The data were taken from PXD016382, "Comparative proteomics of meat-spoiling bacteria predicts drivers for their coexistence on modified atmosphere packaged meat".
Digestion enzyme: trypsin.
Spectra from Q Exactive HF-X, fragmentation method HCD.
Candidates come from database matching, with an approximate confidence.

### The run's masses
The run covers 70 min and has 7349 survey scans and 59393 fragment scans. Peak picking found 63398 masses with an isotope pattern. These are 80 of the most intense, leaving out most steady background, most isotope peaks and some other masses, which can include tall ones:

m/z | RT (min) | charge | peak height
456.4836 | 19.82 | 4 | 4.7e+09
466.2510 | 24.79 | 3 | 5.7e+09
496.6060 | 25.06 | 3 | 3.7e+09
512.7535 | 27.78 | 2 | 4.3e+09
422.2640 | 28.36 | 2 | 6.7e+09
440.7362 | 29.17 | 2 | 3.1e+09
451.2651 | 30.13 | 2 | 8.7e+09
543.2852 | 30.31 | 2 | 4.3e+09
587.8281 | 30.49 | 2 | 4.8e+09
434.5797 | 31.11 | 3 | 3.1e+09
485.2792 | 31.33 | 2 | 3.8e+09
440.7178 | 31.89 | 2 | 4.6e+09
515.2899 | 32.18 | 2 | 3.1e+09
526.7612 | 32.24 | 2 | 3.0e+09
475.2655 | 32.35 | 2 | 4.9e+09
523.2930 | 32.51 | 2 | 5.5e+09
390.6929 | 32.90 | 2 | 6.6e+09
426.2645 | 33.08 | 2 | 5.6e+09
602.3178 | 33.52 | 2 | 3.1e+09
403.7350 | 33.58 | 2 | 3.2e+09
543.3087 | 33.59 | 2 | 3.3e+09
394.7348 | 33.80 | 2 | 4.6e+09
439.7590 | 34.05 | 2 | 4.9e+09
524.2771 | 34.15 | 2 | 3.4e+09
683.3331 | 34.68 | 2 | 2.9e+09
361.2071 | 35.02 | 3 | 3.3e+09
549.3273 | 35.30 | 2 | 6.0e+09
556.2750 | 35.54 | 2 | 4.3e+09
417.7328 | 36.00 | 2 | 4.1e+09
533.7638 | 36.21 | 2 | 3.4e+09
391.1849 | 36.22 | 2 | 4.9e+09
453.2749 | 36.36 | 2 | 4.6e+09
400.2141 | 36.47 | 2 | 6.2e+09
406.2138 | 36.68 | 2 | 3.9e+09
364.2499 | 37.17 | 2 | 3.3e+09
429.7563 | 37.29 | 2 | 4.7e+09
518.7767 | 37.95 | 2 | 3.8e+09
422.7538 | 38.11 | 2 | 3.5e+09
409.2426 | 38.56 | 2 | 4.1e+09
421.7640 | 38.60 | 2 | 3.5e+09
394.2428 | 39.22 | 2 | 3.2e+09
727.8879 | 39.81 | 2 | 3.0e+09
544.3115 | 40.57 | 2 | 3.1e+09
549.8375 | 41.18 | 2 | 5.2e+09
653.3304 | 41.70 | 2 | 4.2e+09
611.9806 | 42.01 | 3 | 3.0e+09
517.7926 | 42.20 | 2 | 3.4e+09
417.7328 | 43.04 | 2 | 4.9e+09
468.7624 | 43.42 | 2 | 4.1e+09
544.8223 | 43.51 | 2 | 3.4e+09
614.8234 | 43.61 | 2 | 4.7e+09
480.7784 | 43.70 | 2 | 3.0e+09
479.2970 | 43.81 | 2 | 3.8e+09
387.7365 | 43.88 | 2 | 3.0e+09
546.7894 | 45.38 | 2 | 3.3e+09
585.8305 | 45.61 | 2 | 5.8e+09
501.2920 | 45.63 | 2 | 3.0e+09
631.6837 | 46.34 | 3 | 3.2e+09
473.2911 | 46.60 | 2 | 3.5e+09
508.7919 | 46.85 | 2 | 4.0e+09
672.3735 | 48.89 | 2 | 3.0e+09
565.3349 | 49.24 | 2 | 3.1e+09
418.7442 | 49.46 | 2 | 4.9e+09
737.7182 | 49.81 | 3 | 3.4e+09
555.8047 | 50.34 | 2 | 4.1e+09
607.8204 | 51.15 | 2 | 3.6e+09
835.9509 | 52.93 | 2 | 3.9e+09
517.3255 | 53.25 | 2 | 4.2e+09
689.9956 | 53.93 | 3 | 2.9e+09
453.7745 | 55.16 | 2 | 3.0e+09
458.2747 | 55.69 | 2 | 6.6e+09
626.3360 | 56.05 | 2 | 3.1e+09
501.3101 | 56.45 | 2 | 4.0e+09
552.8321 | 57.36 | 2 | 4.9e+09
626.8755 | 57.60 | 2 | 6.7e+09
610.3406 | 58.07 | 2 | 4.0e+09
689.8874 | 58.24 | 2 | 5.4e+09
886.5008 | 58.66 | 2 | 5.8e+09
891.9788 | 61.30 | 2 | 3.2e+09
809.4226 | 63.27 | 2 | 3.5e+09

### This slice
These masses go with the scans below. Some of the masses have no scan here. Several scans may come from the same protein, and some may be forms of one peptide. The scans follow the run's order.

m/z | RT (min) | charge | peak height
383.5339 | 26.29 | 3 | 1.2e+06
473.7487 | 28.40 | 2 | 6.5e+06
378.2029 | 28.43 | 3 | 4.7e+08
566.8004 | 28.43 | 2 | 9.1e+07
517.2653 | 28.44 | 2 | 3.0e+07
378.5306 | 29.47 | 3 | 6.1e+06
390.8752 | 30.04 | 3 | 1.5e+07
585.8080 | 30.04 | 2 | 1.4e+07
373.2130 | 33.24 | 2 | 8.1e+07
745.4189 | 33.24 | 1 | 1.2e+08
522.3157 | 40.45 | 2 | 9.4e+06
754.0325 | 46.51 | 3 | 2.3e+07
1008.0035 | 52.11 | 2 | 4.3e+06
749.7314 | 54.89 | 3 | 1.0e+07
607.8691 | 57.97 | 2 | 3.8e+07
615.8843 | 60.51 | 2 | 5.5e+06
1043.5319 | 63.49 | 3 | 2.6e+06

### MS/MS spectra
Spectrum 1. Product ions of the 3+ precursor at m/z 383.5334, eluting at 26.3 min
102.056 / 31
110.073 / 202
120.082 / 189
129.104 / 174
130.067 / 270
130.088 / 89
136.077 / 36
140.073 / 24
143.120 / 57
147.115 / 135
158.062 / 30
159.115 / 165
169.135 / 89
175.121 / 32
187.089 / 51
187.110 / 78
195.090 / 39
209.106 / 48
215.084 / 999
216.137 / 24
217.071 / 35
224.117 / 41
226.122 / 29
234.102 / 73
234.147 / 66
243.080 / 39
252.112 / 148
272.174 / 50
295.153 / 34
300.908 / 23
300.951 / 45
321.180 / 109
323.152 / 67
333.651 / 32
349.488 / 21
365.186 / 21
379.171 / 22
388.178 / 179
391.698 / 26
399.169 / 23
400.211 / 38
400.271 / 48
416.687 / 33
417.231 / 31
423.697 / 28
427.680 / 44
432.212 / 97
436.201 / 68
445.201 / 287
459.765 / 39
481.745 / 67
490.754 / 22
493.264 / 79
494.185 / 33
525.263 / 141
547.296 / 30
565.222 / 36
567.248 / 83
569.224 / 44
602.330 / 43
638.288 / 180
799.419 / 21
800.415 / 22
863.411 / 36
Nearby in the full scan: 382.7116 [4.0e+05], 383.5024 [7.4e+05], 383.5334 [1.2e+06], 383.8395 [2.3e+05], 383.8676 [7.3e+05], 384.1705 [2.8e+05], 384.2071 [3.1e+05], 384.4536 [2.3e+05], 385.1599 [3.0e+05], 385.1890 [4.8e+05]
Identified fragments:
159.115 a2
175.121 y1
187.110 b2
272.174 y2
400.211 y7-CH4SO²⁺
400.271 y3
423.697 y7-NH3²⁺
432.212 y7²⁺
481.745 y8²⁺
493.264 y9-CH4SO²⁺
525.263 y9²⁺
602.330 y5
799.419 y7-CH4SO
800.415 y7-CH4SO+i
863.411 y7
Top hit: VSVNM[+15.9949]SDKPR (90%)

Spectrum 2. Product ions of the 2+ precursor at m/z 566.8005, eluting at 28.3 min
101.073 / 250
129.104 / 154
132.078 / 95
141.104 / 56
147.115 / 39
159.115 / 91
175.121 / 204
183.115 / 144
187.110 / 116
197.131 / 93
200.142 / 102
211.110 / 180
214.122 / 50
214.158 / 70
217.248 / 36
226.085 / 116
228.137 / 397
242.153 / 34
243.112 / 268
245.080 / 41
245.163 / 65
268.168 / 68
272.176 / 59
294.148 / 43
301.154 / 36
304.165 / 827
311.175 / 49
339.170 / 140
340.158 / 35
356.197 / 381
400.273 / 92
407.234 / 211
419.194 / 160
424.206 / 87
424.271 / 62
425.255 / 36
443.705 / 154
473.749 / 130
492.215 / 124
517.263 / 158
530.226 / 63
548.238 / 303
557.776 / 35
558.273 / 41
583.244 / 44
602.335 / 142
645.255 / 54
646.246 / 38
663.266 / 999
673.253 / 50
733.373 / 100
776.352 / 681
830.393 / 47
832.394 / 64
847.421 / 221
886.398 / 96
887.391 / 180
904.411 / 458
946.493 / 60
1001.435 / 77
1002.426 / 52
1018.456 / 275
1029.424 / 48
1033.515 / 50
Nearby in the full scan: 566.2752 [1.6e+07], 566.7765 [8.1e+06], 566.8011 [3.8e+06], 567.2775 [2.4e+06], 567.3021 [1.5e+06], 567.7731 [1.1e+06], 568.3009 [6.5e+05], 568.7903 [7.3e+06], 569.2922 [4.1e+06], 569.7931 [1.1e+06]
Compared with scan 1, the neutral mass is about 15.99 Da lighter. Shared peaks include scan 1's b2, y1, y2, y3 and y5. Shifted by that mass, divided by the ion's charge: scan 1's y7 to 847.421, y8²⁺ to 473.749, y9²⁺ to 517.263.
Identified fragments:
159.115 a2
175.121 y1
187.110 b2
268.168 b3-H2O
272.176 y2
400.273 y3
473.749 y8²⁺
517.263 y9²⁺
602.335 y5
733.373 y6
830.393 y7-NH3
847.421 y7
946.493 y8
1033.515 y9
Top hit: VSVNMSDKPR (99%)

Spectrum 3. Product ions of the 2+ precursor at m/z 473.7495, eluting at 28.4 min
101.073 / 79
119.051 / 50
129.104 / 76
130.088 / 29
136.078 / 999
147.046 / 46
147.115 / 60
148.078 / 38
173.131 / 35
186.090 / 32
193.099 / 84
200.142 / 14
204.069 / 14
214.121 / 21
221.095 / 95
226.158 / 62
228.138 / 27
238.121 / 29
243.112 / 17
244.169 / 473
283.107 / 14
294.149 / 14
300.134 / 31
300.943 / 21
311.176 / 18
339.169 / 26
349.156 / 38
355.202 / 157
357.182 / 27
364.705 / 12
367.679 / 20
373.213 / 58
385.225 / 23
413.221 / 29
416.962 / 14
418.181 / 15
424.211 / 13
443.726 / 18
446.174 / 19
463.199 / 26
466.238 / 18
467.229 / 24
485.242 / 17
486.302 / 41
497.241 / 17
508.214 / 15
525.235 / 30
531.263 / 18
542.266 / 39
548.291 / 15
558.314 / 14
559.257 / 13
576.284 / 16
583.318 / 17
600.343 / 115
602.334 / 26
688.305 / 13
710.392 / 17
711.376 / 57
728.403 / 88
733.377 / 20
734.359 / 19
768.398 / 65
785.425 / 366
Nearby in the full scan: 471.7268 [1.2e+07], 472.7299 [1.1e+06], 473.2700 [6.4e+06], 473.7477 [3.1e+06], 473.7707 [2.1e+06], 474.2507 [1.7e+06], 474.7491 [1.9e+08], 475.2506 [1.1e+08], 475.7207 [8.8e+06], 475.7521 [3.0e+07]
Identified fragments: none made
Top hit: unidentified

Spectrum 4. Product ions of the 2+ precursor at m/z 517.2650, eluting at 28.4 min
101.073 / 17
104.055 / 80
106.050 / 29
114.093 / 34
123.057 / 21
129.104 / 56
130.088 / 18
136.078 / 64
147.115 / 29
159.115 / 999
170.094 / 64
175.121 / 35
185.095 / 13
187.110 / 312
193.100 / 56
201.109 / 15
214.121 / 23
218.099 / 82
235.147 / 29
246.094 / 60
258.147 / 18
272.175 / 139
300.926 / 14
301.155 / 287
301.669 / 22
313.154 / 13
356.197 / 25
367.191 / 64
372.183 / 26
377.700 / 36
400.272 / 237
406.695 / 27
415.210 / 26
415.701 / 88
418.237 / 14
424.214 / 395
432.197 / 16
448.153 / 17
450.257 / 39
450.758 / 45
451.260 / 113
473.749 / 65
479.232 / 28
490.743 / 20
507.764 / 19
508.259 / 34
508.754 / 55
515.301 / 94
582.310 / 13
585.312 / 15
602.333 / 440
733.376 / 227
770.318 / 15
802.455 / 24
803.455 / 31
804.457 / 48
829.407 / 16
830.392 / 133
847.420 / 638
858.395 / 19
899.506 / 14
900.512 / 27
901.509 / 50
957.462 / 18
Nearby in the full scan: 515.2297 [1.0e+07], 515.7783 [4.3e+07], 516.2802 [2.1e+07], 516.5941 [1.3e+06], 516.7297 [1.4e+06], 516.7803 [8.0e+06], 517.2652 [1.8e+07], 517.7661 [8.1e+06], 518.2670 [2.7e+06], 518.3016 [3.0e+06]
Against scan 2, this peptide measures about 99.07 Da lighter. The two peak together, so the shorter may have broken off the longer in the ion source. Shared peaks include that scan's y1, y2, y3, y5, y6, y7 and y8²⁺.
Identified fragments:
104.055 immonium M
159.115 a2
175.121 y1
187.110 b2
214.121 internal VN
218.099 internal NM-CO
246.094 internal NM
272.175 y2
301.155 b3
301.669 y5²⁺
367.191 y6²⁺
400.272 y3
415.210 y7-H2O²⁺
415.701 y7-NH3²⁺
424.214 y7²⁺
432.197 b4
448.153 internal NMSD
473.749 y8²⁺
508.259 precursor-H2O²⁺
508.754 precursor-NH3²⁺
515.301 y4
585.312 y5-NH3
602.333 y5
733.376 y6
829.407 y7-H2O
830.392 y7-NH3
847.420 y7
Top hit: SVNMSDKPR (99%)

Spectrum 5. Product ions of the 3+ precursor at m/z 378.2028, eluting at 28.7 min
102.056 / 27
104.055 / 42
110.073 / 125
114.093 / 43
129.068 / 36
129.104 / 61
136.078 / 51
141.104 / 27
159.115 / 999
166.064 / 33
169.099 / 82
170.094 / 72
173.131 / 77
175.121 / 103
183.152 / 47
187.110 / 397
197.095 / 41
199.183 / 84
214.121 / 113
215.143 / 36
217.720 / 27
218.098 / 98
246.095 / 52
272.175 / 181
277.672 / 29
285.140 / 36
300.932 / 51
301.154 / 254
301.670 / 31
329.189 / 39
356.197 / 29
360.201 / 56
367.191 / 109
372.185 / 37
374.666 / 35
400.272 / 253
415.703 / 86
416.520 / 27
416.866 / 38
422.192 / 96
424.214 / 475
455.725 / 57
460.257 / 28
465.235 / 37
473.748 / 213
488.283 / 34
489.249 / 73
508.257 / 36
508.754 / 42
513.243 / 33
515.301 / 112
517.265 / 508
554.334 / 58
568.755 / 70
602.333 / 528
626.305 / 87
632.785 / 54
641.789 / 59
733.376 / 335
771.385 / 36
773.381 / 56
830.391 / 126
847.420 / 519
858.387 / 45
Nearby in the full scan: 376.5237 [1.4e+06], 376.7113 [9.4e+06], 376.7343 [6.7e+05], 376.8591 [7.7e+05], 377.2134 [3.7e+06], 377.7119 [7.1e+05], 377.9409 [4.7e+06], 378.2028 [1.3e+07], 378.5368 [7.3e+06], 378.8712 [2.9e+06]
Same neutral mass as scan 2, at another charge and at about the same time. The peaks in common include that scan's y1, y2, y3, y5, y6, y7, y8²⁺ and y9²⁺.
Identified fragments:
104.055 immonium M
159.115 a2
169.099 b2-H2O
175.121 y1
187.110 b2
214.121 internal VN
218.098 internal NM-CO
246.095 internal NM
272.175 y2
301.154 internal SVN
301.670 y5²⁺
367.191 y6²⁺
400.272 y3
415.703 y7-NH3²⁺
424.214 y7²⁺
465.235 y8-NH3²⁺
473.748 y8²⁺
508.257 y9-H2O²⁺
508.754 y9-NH3²⁺
515.301 y4
517.265 y9²⁺
602.333 y5
733.376 y6
830.391 y7-NH3
847.420 y7
Top hit: VSVNMSDKPR (99%)

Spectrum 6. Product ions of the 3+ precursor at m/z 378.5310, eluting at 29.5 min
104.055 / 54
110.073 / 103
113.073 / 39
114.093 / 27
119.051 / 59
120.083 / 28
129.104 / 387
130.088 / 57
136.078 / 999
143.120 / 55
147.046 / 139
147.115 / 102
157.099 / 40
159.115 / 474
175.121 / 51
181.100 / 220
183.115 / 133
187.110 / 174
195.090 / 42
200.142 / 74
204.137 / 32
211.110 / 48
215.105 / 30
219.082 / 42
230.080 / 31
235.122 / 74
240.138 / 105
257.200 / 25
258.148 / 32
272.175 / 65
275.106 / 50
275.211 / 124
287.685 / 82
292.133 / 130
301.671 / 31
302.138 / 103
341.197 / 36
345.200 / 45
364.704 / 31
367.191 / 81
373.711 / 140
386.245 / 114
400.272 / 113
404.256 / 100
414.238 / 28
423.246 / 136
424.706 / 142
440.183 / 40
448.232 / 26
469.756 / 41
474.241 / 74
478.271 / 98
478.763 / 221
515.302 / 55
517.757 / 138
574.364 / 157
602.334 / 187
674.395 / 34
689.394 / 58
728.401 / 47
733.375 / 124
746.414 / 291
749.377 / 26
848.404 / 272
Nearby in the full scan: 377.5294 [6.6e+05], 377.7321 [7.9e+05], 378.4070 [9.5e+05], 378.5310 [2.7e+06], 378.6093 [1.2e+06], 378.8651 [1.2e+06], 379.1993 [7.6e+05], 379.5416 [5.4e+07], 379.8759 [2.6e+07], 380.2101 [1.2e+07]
Against scan 5, the neutral mass is about 0.98 Da heavier. Shared peaks include that scan's y1, y2, y3, y4, y5, y5²⁺, y6 and y6²⁺. Moved by the same mass, divided by the ion's charge: scan 5's y7 to 848.404, y7²⁺ to 424.706, y8²⁺ to 474.241, y9²⁺ to 517.757.
Identified fragments:
104.055 immonium M
159.115 a2
175.121 y1
187.110 b2
272.175 y2
301.671 y5²⁺
302.138 internal SVN[+0.9840]
367.191 y6²⁺
400.272 y3
424.706 y7²⁺
474.241 y8²⁺
515.302 y4
517.757 y9²⁺
602.334 y5
733.375 y6
848.404 y7
Top hit: VSVN[+0.9840]MSDKPR (99%)

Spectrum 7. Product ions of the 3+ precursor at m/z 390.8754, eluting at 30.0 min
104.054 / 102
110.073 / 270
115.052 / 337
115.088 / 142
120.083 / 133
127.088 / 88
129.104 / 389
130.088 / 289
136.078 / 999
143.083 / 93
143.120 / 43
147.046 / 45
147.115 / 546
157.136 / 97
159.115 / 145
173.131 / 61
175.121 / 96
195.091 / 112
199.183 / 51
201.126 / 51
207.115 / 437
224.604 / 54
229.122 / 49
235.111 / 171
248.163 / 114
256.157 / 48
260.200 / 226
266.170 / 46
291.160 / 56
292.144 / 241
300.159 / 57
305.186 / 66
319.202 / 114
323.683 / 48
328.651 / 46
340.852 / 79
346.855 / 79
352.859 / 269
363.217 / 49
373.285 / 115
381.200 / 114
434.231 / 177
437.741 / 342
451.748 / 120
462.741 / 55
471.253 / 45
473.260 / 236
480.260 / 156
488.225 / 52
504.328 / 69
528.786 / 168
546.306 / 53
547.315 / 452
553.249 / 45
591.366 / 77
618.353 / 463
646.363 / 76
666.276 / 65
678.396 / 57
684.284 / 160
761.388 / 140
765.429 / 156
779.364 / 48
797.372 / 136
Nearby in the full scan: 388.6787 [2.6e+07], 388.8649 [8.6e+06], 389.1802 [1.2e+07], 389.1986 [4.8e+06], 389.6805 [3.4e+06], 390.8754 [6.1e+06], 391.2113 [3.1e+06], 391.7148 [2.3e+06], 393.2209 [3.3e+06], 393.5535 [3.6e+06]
Identified fragments:
104.054 immonium M
110.073 immonium H
115.052 b2
129.104 y1-H2O
130.088 y1-NH3
147.115 y1
260.200 y2
292.144 internal PGH
352.859 y10³⁺
373.285 y3
451.748 y8²⁺
471.253 y9-H2O²⁺
480.260 y9²⁺
504.328 y4
528.786 y10²⁺
591.366 y5
678.396 y6
765.429 y7
Top hit: GGPGHSSSMIIK (99%)

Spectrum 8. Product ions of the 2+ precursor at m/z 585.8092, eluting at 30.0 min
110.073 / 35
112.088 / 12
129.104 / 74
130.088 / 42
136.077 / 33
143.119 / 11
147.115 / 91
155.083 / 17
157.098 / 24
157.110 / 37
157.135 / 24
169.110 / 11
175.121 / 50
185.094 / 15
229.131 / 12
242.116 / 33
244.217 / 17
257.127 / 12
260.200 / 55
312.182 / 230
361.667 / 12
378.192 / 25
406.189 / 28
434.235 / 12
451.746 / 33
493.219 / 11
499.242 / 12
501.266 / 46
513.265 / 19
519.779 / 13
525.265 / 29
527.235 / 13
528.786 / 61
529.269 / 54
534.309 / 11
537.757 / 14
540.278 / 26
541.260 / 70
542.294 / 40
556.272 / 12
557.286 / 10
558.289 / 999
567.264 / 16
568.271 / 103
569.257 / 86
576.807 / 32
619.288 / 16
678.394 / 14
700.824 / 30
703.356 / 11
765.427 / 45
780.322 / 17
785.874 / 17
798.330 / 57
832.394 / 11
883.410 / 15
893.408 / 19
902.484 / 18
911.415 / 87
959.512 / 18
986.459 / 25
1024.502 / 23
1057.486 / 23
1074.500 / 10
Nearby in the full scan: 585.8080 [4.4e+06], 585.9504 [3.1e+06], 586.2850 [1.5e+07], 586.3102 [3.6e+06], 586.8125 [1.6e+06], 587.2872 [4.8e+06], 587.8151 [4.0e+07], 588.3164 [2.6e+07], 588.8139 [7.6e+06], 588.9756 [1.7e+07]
The same neutral mass as scan 7, at another charge and at about the same time. The peaks in common include scan 7's y1, y2, y6, y7, y8²⁺ and y10²⁺.
Identified fragments:
110.073 immonium H
129.104 y1-H2O
130.088 y1-NH3
147.115 y1
260.200 y2
378.192 a5
406.189 b5
451.746 y8²⁺
493.219 b6
519.779 y10-H2O²⁺
528.786 y10²⁺
576.807 precursor-H2O²⁺
678.394 y6
765.427 y7
780.322 b9-H2O
798.330 b9
893.408 b10-H2O
902.484 y8
911.415 b10
959.512 y9
1024.502 b11
Top hit: GGPGHSSSMIIK (99%)

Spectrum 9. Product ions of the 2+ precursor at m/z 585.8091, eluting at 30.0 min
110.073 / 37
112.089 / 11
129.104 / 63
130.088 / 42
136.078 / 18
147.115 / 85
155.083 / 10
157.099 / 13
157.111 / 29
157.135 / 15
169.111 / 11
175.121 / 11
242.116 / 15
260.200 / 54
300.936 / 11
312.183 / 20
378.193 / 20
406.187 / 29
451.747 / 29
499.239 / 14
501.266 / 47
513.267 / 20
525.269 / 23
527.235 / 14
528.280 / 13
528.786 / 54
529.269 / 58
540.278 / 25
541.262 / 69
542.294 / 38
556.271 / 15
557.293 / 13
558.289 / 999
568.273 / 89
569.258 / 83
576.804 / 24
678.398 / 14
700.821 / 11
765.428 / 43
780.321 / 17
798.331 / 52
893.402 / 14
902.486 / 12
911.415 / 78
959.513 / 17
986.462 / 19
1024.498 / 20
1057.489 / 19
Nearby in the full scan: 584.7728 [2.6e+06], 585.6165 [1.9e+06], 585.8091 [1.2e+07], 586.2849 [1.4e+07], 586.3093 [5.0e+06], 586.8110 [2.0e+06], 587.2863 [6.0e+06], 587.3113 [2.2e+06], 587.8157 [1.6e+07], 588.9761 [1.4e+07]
The same precursor as scan 8 and at about the same time. The peaks in common include scan 8's y1, y2, y6, y7, y8, y8²⁺, y9 and y10²⁺.
Identified fragments:
110.073 immonium H
129.104 y1-H2O
130.088 y1-NH3
147.115 y1
260.200 y2
378.193 a5
406.187 b5
451.747 y8²⁺
528.786 y10²⁺
557.293 y11²⁺
576.804 precursor-H2O²⁺
678.398 y6
765.428 y7
780.321 b9-H2O
798.331 b9
893.402 b10-H2O
902.486 y8
911.415 b10
959.513 y9
1024.498 b11
Top hit: GGPGHSSSMIIK (99%)

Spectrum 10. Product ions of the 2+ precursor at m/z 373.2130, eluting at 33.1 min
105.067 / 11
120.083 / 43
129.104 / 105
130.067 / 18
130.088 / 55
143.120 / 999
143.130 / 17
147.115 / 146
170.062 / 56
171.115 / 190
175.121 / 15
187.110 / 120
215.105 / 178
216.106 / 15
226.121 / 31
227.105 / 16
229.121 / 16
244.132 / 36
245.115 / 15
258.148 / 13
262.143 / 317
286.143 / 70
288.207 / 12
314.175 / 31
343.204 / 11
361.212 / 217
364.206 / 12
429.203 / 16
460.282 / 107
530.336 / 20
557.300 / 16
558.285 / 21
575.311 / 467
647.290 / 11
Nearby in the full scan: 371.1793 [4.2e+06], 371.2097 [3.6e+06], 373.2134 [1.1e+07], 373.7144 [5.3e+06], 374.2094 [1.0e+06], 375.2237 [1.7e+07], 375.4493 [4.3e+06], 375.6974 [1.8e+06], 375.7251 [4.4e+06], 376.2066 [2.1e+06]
Identified fragments:
129.104 y1-H2O
130.088 y1-NH3
143.120 a2
147.115 y1
171.115 b2
187.110 internal DV-CO
215.105 internal DV
229.121 internal LD
244.132 y2-H2O
245.115 y2-NH3
258.148 a3
262.143 y2
286.143 b3
314.175 internal DVV
343.204 y3-H2O
361.212 y3
364.206 precursor-H2O²⁺
429.203 internal DVVD
460.282 y4
557.300 y5-H2O
558.285 y5-NH3
575.311 y5
Top hit: GLDVVDK (99%)

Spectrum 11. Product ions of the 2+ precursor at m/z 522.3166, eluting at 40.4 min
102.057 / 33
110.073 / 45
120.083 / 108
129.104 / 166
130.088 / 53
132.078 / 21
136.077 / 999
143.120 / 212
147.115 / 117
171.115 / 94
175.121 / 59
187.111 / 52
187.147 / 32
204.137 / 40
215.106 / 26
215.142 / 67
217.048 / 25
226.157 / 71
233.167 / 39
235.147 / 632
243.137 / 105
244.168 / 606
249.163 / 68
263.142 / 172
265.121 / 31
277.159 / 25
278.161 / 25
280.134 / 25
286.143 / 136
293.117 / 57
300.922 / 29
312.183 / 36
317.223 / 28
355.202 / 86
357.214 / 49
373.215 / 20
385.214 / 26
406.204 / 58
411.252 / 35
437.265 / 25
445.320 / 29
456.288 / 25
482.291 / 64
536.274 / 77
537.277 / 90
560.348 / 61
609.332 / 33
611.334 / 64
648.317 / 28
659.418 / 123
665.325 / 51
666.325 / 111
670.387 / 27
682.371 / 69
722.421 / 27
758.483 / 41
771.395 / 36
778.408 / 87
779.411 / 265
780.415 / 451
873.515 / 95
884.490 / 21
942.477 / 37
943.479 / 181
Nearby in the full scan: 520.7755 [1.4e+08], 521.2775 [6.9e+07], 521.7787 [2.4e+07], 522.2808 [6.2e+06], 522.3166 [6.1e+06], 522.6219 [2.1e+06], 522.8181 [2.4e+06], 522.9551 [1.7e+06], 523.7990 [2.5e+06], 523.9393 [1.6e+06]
Relative to scan 10, this peptide measures about 298.21 Da heavier. Shared peaks include scan 10's b2, b3 and y1. Shifted by that mass: that scan's y2 to 560.348 (y5 here), y3 to 659.418 (y6 here), y4 to 758.483 (y7 here), y5 to 873.515 (y8 here).
Identified fragments:
129.104 y1-H2O
130.088 y1-NH3
143.120 a2
147.115 y1
171.115 b2
187.111 y2-NH3
204.137 y2
286.143 b3
317.223 y3
355.202 b7-H2O²⁺
385.214 b4
437.265 y8²⁺
445.320 y4
560.348 y5
659.418 y6
758.483 y7
873.515 y8
Top hit: GLDVVDKIGK (99%)

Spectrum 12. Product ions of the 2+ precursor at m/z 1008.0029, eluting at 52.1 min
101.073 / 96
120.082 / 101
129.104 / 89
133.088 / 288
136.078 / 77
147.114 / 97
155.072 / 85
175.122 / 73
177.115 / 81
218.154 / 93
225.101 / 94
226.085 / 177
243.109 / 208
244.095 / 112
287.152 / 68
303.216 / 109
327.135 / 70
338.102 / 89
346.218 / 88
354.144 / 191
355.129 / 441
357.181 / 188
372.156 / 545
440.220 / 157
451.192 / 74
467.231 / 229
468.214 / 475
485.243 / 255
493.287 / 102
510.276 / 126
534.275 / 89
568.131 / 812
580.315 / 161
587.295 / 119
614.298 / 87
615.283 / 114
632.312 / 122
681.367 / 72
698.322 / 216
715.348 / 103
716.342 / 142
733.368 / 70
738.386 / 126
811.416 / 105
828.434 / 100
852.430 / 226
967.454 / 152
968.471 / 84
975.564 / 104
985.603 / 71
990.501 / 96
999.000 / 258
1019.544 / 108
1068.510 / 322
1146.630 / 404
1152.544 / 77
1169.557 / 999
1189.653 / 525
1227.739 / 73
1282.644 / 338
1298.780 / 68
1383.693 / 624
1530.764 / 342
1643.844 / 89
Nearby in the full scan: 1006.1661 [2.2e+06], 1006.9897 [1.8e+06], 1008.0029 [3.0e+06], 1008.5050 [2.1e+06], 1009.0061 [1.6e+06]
Identified fragments:
101.073 a1
120.082 immonium F
129.104 y1-H2O
147.114 y1
218.154 y2
225.101 b2-H2O
226.085 b2-NH3
243.109 b2
244.095 internal NE
354.144 b3-H2O
355.129 b3-NH3
357.181 internal NEL
372.156 b3
467.231 b4-H2O
468.214 b4-NH3
485.243 b4
493.287 y4
580.315 y5
614.298 b5-H2O
615.283 b5-NH3
632.312 b5
681.367 y6
715.348 b6-H2O
733.368 b6
738.386 y7
828.434 b7-H2O
852.430 y8
967.454 y9
999.000 precursor-H2O²⁺
1068.510 y10
1169.557 y11
1282.644 y12
1383.693 y13
1530.764 y14
1643.844 y15
Top hit: QNELFTITTDNGTSFQAK (99%)

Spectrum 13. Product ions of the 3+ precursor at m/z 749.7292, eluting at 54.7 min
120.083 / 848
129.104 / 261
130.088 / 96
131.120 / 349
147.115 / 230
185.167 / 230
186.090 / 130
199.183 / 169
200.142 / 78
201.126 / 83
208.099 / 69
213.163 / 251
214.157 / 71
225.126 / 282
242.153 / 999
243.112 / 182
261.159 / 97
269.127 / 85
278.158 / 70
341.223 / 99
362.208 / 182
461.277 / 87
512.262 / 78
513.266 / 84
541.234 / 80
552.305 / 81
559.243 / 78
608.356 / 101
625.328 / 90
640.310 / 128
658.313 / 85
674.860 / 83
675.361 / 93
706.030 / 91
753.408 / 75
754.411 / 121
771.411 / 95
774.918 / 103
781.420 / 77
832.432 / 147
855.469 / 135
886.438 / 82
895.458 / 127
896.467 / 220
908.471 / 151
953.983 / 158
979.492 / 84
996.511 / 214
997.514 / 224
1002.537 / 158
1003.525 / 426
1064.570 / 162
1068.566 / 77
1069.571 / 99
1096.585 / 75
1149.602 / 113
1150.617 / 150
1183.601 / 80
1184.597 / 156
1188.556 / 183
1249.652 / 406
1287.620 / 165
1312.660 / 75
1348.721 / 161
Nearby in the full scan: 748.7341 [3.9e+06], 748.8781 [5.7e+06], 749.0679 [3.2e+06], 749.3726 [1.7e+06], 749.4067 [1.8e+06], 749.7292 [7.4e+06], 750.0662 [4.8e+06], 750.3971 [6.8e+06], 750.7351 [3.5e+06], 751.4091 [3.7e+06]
Identified fragments:
120.083 immonium F
129.104 y1-H2O
130.088 y1-NH3
147.115 y1
185.167 internal LV-CO
186.090 internal GQ
201.126 internal SL
213.163 internal LV
214.157 a2
225.126 b2-NH3
242.153 b2
243.112 internal GQG
261.159 y2
341.223 b3
362.208 y3
461.277 y4
513.266 b5
608.356 y5
625.328 y11²⁺
674.860 y12²⁺
675.361 y12²⁺+i
753.408 y6-H2O
771.411 y6
774.918 y14²⁺
832.432 y15²⁺
896.467 y17²⁺
908.471 y7
953.983 y18²⁺
1003.525 y19²⁺
1064.570 y9
1183.601 b12
1249.652 y11
1348.721 y12
Top hit: IQVDGADSLVGQGVHYFVTNK (99%)

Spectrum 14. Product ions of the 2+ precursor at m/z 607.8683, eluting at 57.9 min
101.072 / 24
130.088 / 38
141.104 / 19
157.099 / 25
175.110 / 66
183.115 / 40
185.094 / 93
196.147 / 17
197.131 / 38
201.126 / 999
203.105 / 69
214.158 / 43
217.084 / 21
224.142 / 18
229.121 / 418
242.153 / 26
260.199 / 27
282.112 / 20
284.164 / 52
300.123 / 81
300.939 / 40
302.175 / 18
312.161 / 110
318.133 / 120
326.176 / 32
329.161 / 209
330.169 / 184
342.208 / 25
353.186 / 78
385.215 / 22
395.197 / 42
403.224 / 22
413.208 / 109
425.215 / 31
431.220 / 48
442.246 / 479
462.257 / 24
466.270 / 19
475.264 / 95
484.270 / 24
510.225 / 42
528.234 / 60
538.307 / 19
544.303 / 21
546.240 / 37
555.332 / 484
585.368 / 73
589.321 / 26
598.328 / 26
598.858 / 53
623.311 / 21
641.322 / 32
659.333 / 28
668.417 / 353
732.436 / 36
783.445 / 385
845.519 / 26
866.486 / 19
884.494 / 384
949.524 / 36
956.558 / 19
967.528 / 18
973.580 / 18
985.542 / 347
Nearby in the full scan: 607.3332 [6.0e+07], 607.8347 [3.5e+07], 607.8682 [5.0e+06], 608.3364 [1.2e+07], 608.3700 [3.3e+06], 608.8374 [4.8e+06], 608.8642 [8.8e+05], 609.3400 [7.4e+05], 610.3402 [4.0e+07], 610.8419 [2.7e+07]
Identified fragments:
101.072 a1
130.088 y1-NH3
214.158 a2
224.142 b2-H2O
242.153 b2
260.199 y2
353.186 b3-NH3
466.270 b4-NH3
585.368 y5
598.858 precursor-H2O²⁺
732.436 y6
845.519 y7
956.558 y8-NH3
973.580 y8
Top hit: QLQLFPVEIK (90%)

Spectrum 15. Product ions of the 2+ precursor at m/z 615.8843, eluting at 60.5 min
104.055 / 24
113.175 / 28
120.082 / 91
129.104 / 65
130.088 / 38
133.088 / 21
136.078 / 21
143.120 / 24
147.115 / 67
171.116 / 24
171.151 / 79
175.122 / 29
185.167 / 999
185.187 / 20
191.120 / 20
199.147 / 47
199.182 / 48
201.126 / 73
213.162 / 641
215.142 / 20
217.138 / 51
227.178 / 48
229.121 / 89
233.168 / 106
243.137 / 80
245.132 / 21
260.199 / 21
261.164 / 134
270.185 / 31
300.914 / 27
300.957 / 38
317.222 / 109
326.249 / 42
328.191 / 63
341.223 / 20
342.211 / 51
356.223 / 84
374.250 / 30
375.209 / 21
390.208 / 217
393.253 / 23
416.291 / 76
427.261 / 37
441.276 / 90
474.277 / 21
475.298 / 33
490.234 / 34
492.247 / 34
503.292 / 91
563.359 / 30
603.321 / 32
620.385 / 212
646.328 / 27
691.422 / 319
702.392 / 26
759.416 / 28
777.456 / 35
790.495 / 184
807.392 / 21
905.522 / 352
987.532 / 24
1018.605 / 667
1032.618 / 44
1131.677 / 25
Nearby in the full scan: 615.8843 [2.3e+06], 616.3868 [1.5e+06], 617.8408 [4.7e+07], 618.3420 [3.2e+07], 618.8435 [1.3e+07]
Identified fragments:
120.082 immonium F
129.104 y1-H2O
130.088 y1-NH3
143.120 internal VA-CO
147.115 y1
171.116 internal VA
185.167 a2
199.182 internal IL-CO
201.126 internal LD-CO
213.162 b2
227.178 internal IL
229.121 internal LD
260.199 y2
270.185 internal VGI
317.222 y3
326.249 b3
328.191 internal LDV
375.209 internal VAGF
416.291 y4
441.276 b4
563.359 y5
620.385 y6
691.422 y7
790.495 y8
905.522 y9
1018.605 y10
Top hit: VILDVAGFVGIK (99%)

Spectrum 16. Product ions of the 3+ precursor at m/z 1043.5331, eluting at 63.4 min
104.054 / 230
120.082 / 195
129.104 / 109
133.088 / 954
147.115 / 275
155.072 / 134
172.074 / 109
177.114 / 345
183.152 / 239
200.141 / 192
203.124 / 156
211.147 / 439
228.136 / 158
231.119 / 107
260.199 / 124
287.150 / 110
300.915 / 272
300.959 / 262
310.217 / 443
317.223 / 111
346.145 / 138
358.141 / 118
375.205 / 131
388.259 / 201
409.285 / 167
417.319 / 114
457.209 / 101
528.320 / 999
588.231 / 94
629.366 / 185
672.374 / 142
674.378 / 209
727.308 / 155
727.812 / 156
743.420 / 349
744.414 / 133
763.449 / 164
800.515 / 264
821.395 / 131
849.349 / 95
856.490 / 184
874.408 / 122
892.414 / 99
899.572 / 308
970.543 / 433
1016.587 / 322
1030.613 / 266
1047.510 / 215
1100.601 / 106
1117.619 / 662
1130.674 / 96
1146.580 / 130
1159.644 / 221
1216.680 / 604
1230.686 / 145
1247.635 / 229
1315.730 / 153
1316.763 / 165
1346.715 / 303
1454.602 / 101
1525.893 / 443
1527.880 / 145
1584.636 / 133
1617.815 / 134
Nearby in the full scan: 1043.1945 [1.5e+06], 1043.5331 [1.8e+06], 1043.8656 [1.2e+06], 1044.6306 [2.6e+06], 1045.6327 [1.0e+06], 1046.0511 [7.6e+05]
Identified fragments: none made
Top hit: no confident match

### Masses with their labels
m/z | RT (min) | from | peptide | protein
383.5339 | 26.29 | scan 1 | VSVNM[+15.9949]SDKPR | Peptidyl-prolyl cis-trans isomerase (A0A9Q3SYD8)
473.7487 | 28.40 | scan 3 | unknown | -
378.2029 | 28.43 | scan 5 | VSVNMSDKPR | Peptidyl-prolyl cis-trans isomerase (A0A9Q3SYD8)
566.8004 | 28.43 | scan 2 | VSVNMSDKPR | Peptidyl-prolyl cis-trans isomerase (A0A9Q3SYD8)
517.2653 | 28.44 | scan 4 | SVNMSDKPR | Peptidyl-prolyl cis-trans isomerase (A0A9Q3SYD8)
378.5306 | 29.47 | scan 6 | VSVN[+0.9840]MSDKPR | Peptidyl-prolyl cis-trans isomerase (A0A9Q3SYD8)
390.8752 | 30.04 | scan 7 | GGPGHSSSMIIK | Ferredoxin--NADP reductase (A0A9Q3SYS0)
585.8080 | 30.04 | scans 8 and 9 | GGPGHSSSMIIK | Ferredoxin--NADP reductase (A0A9Q3SYS0)
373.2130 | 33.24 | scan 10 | GLDVVDK | Peptidyl-prolyl cis-trans isomerase (A0A9Q3SYD8)
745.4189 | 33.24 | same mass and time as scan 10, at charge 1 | GLDVVDK | Peptidyl-prolyl cis-trans isomerase (A0A9Q3SYD8)
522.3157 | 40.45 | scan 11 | GLDVVDKIGK | Peptidyl-prolyl cis-trans isomerase (A0A9Q3SYD8)
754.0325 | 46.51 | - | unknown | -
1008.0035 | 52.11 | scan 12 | QNELFTITTDNGTSFQAK | Ferredoxin--NADP reductase (A0A9Q3SYS0)
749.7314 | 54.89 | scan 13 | IQVDGADSLVGQGVHYFVTNK | Ferredoxin--NADP reductase (A0A9Q3SYS0)
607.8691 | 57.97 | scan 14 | QLQLFPVEIK | Ferredoxin--NADP reductase (A0A9Q3SYS0)
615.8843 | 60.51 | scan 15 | VILDVAGFVGIK | Ferredoxin--NADP reductase (A0A9Q3SYS0)
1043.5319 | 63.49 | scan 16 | unknown | -

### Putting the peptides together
- Scans 1, 2, 4, 5, 6, 10 and 11: 4 peptides of Peptidyl-prolyl cis-trans isomerase (C122C_1012, A0A9Q3SYD8). These scans cover residues 138-157 of its 169 residues.
- Scans 7, 8, 9, 12, 13, 14 and 15: 5 peptides of Ferredoxin--NADP reductase (KIJ12_06695, A0A9Q3SYS0). These scans cover residues 51-62, 73-82, 93-110, 126-146 and 320-331 of its 336 residues.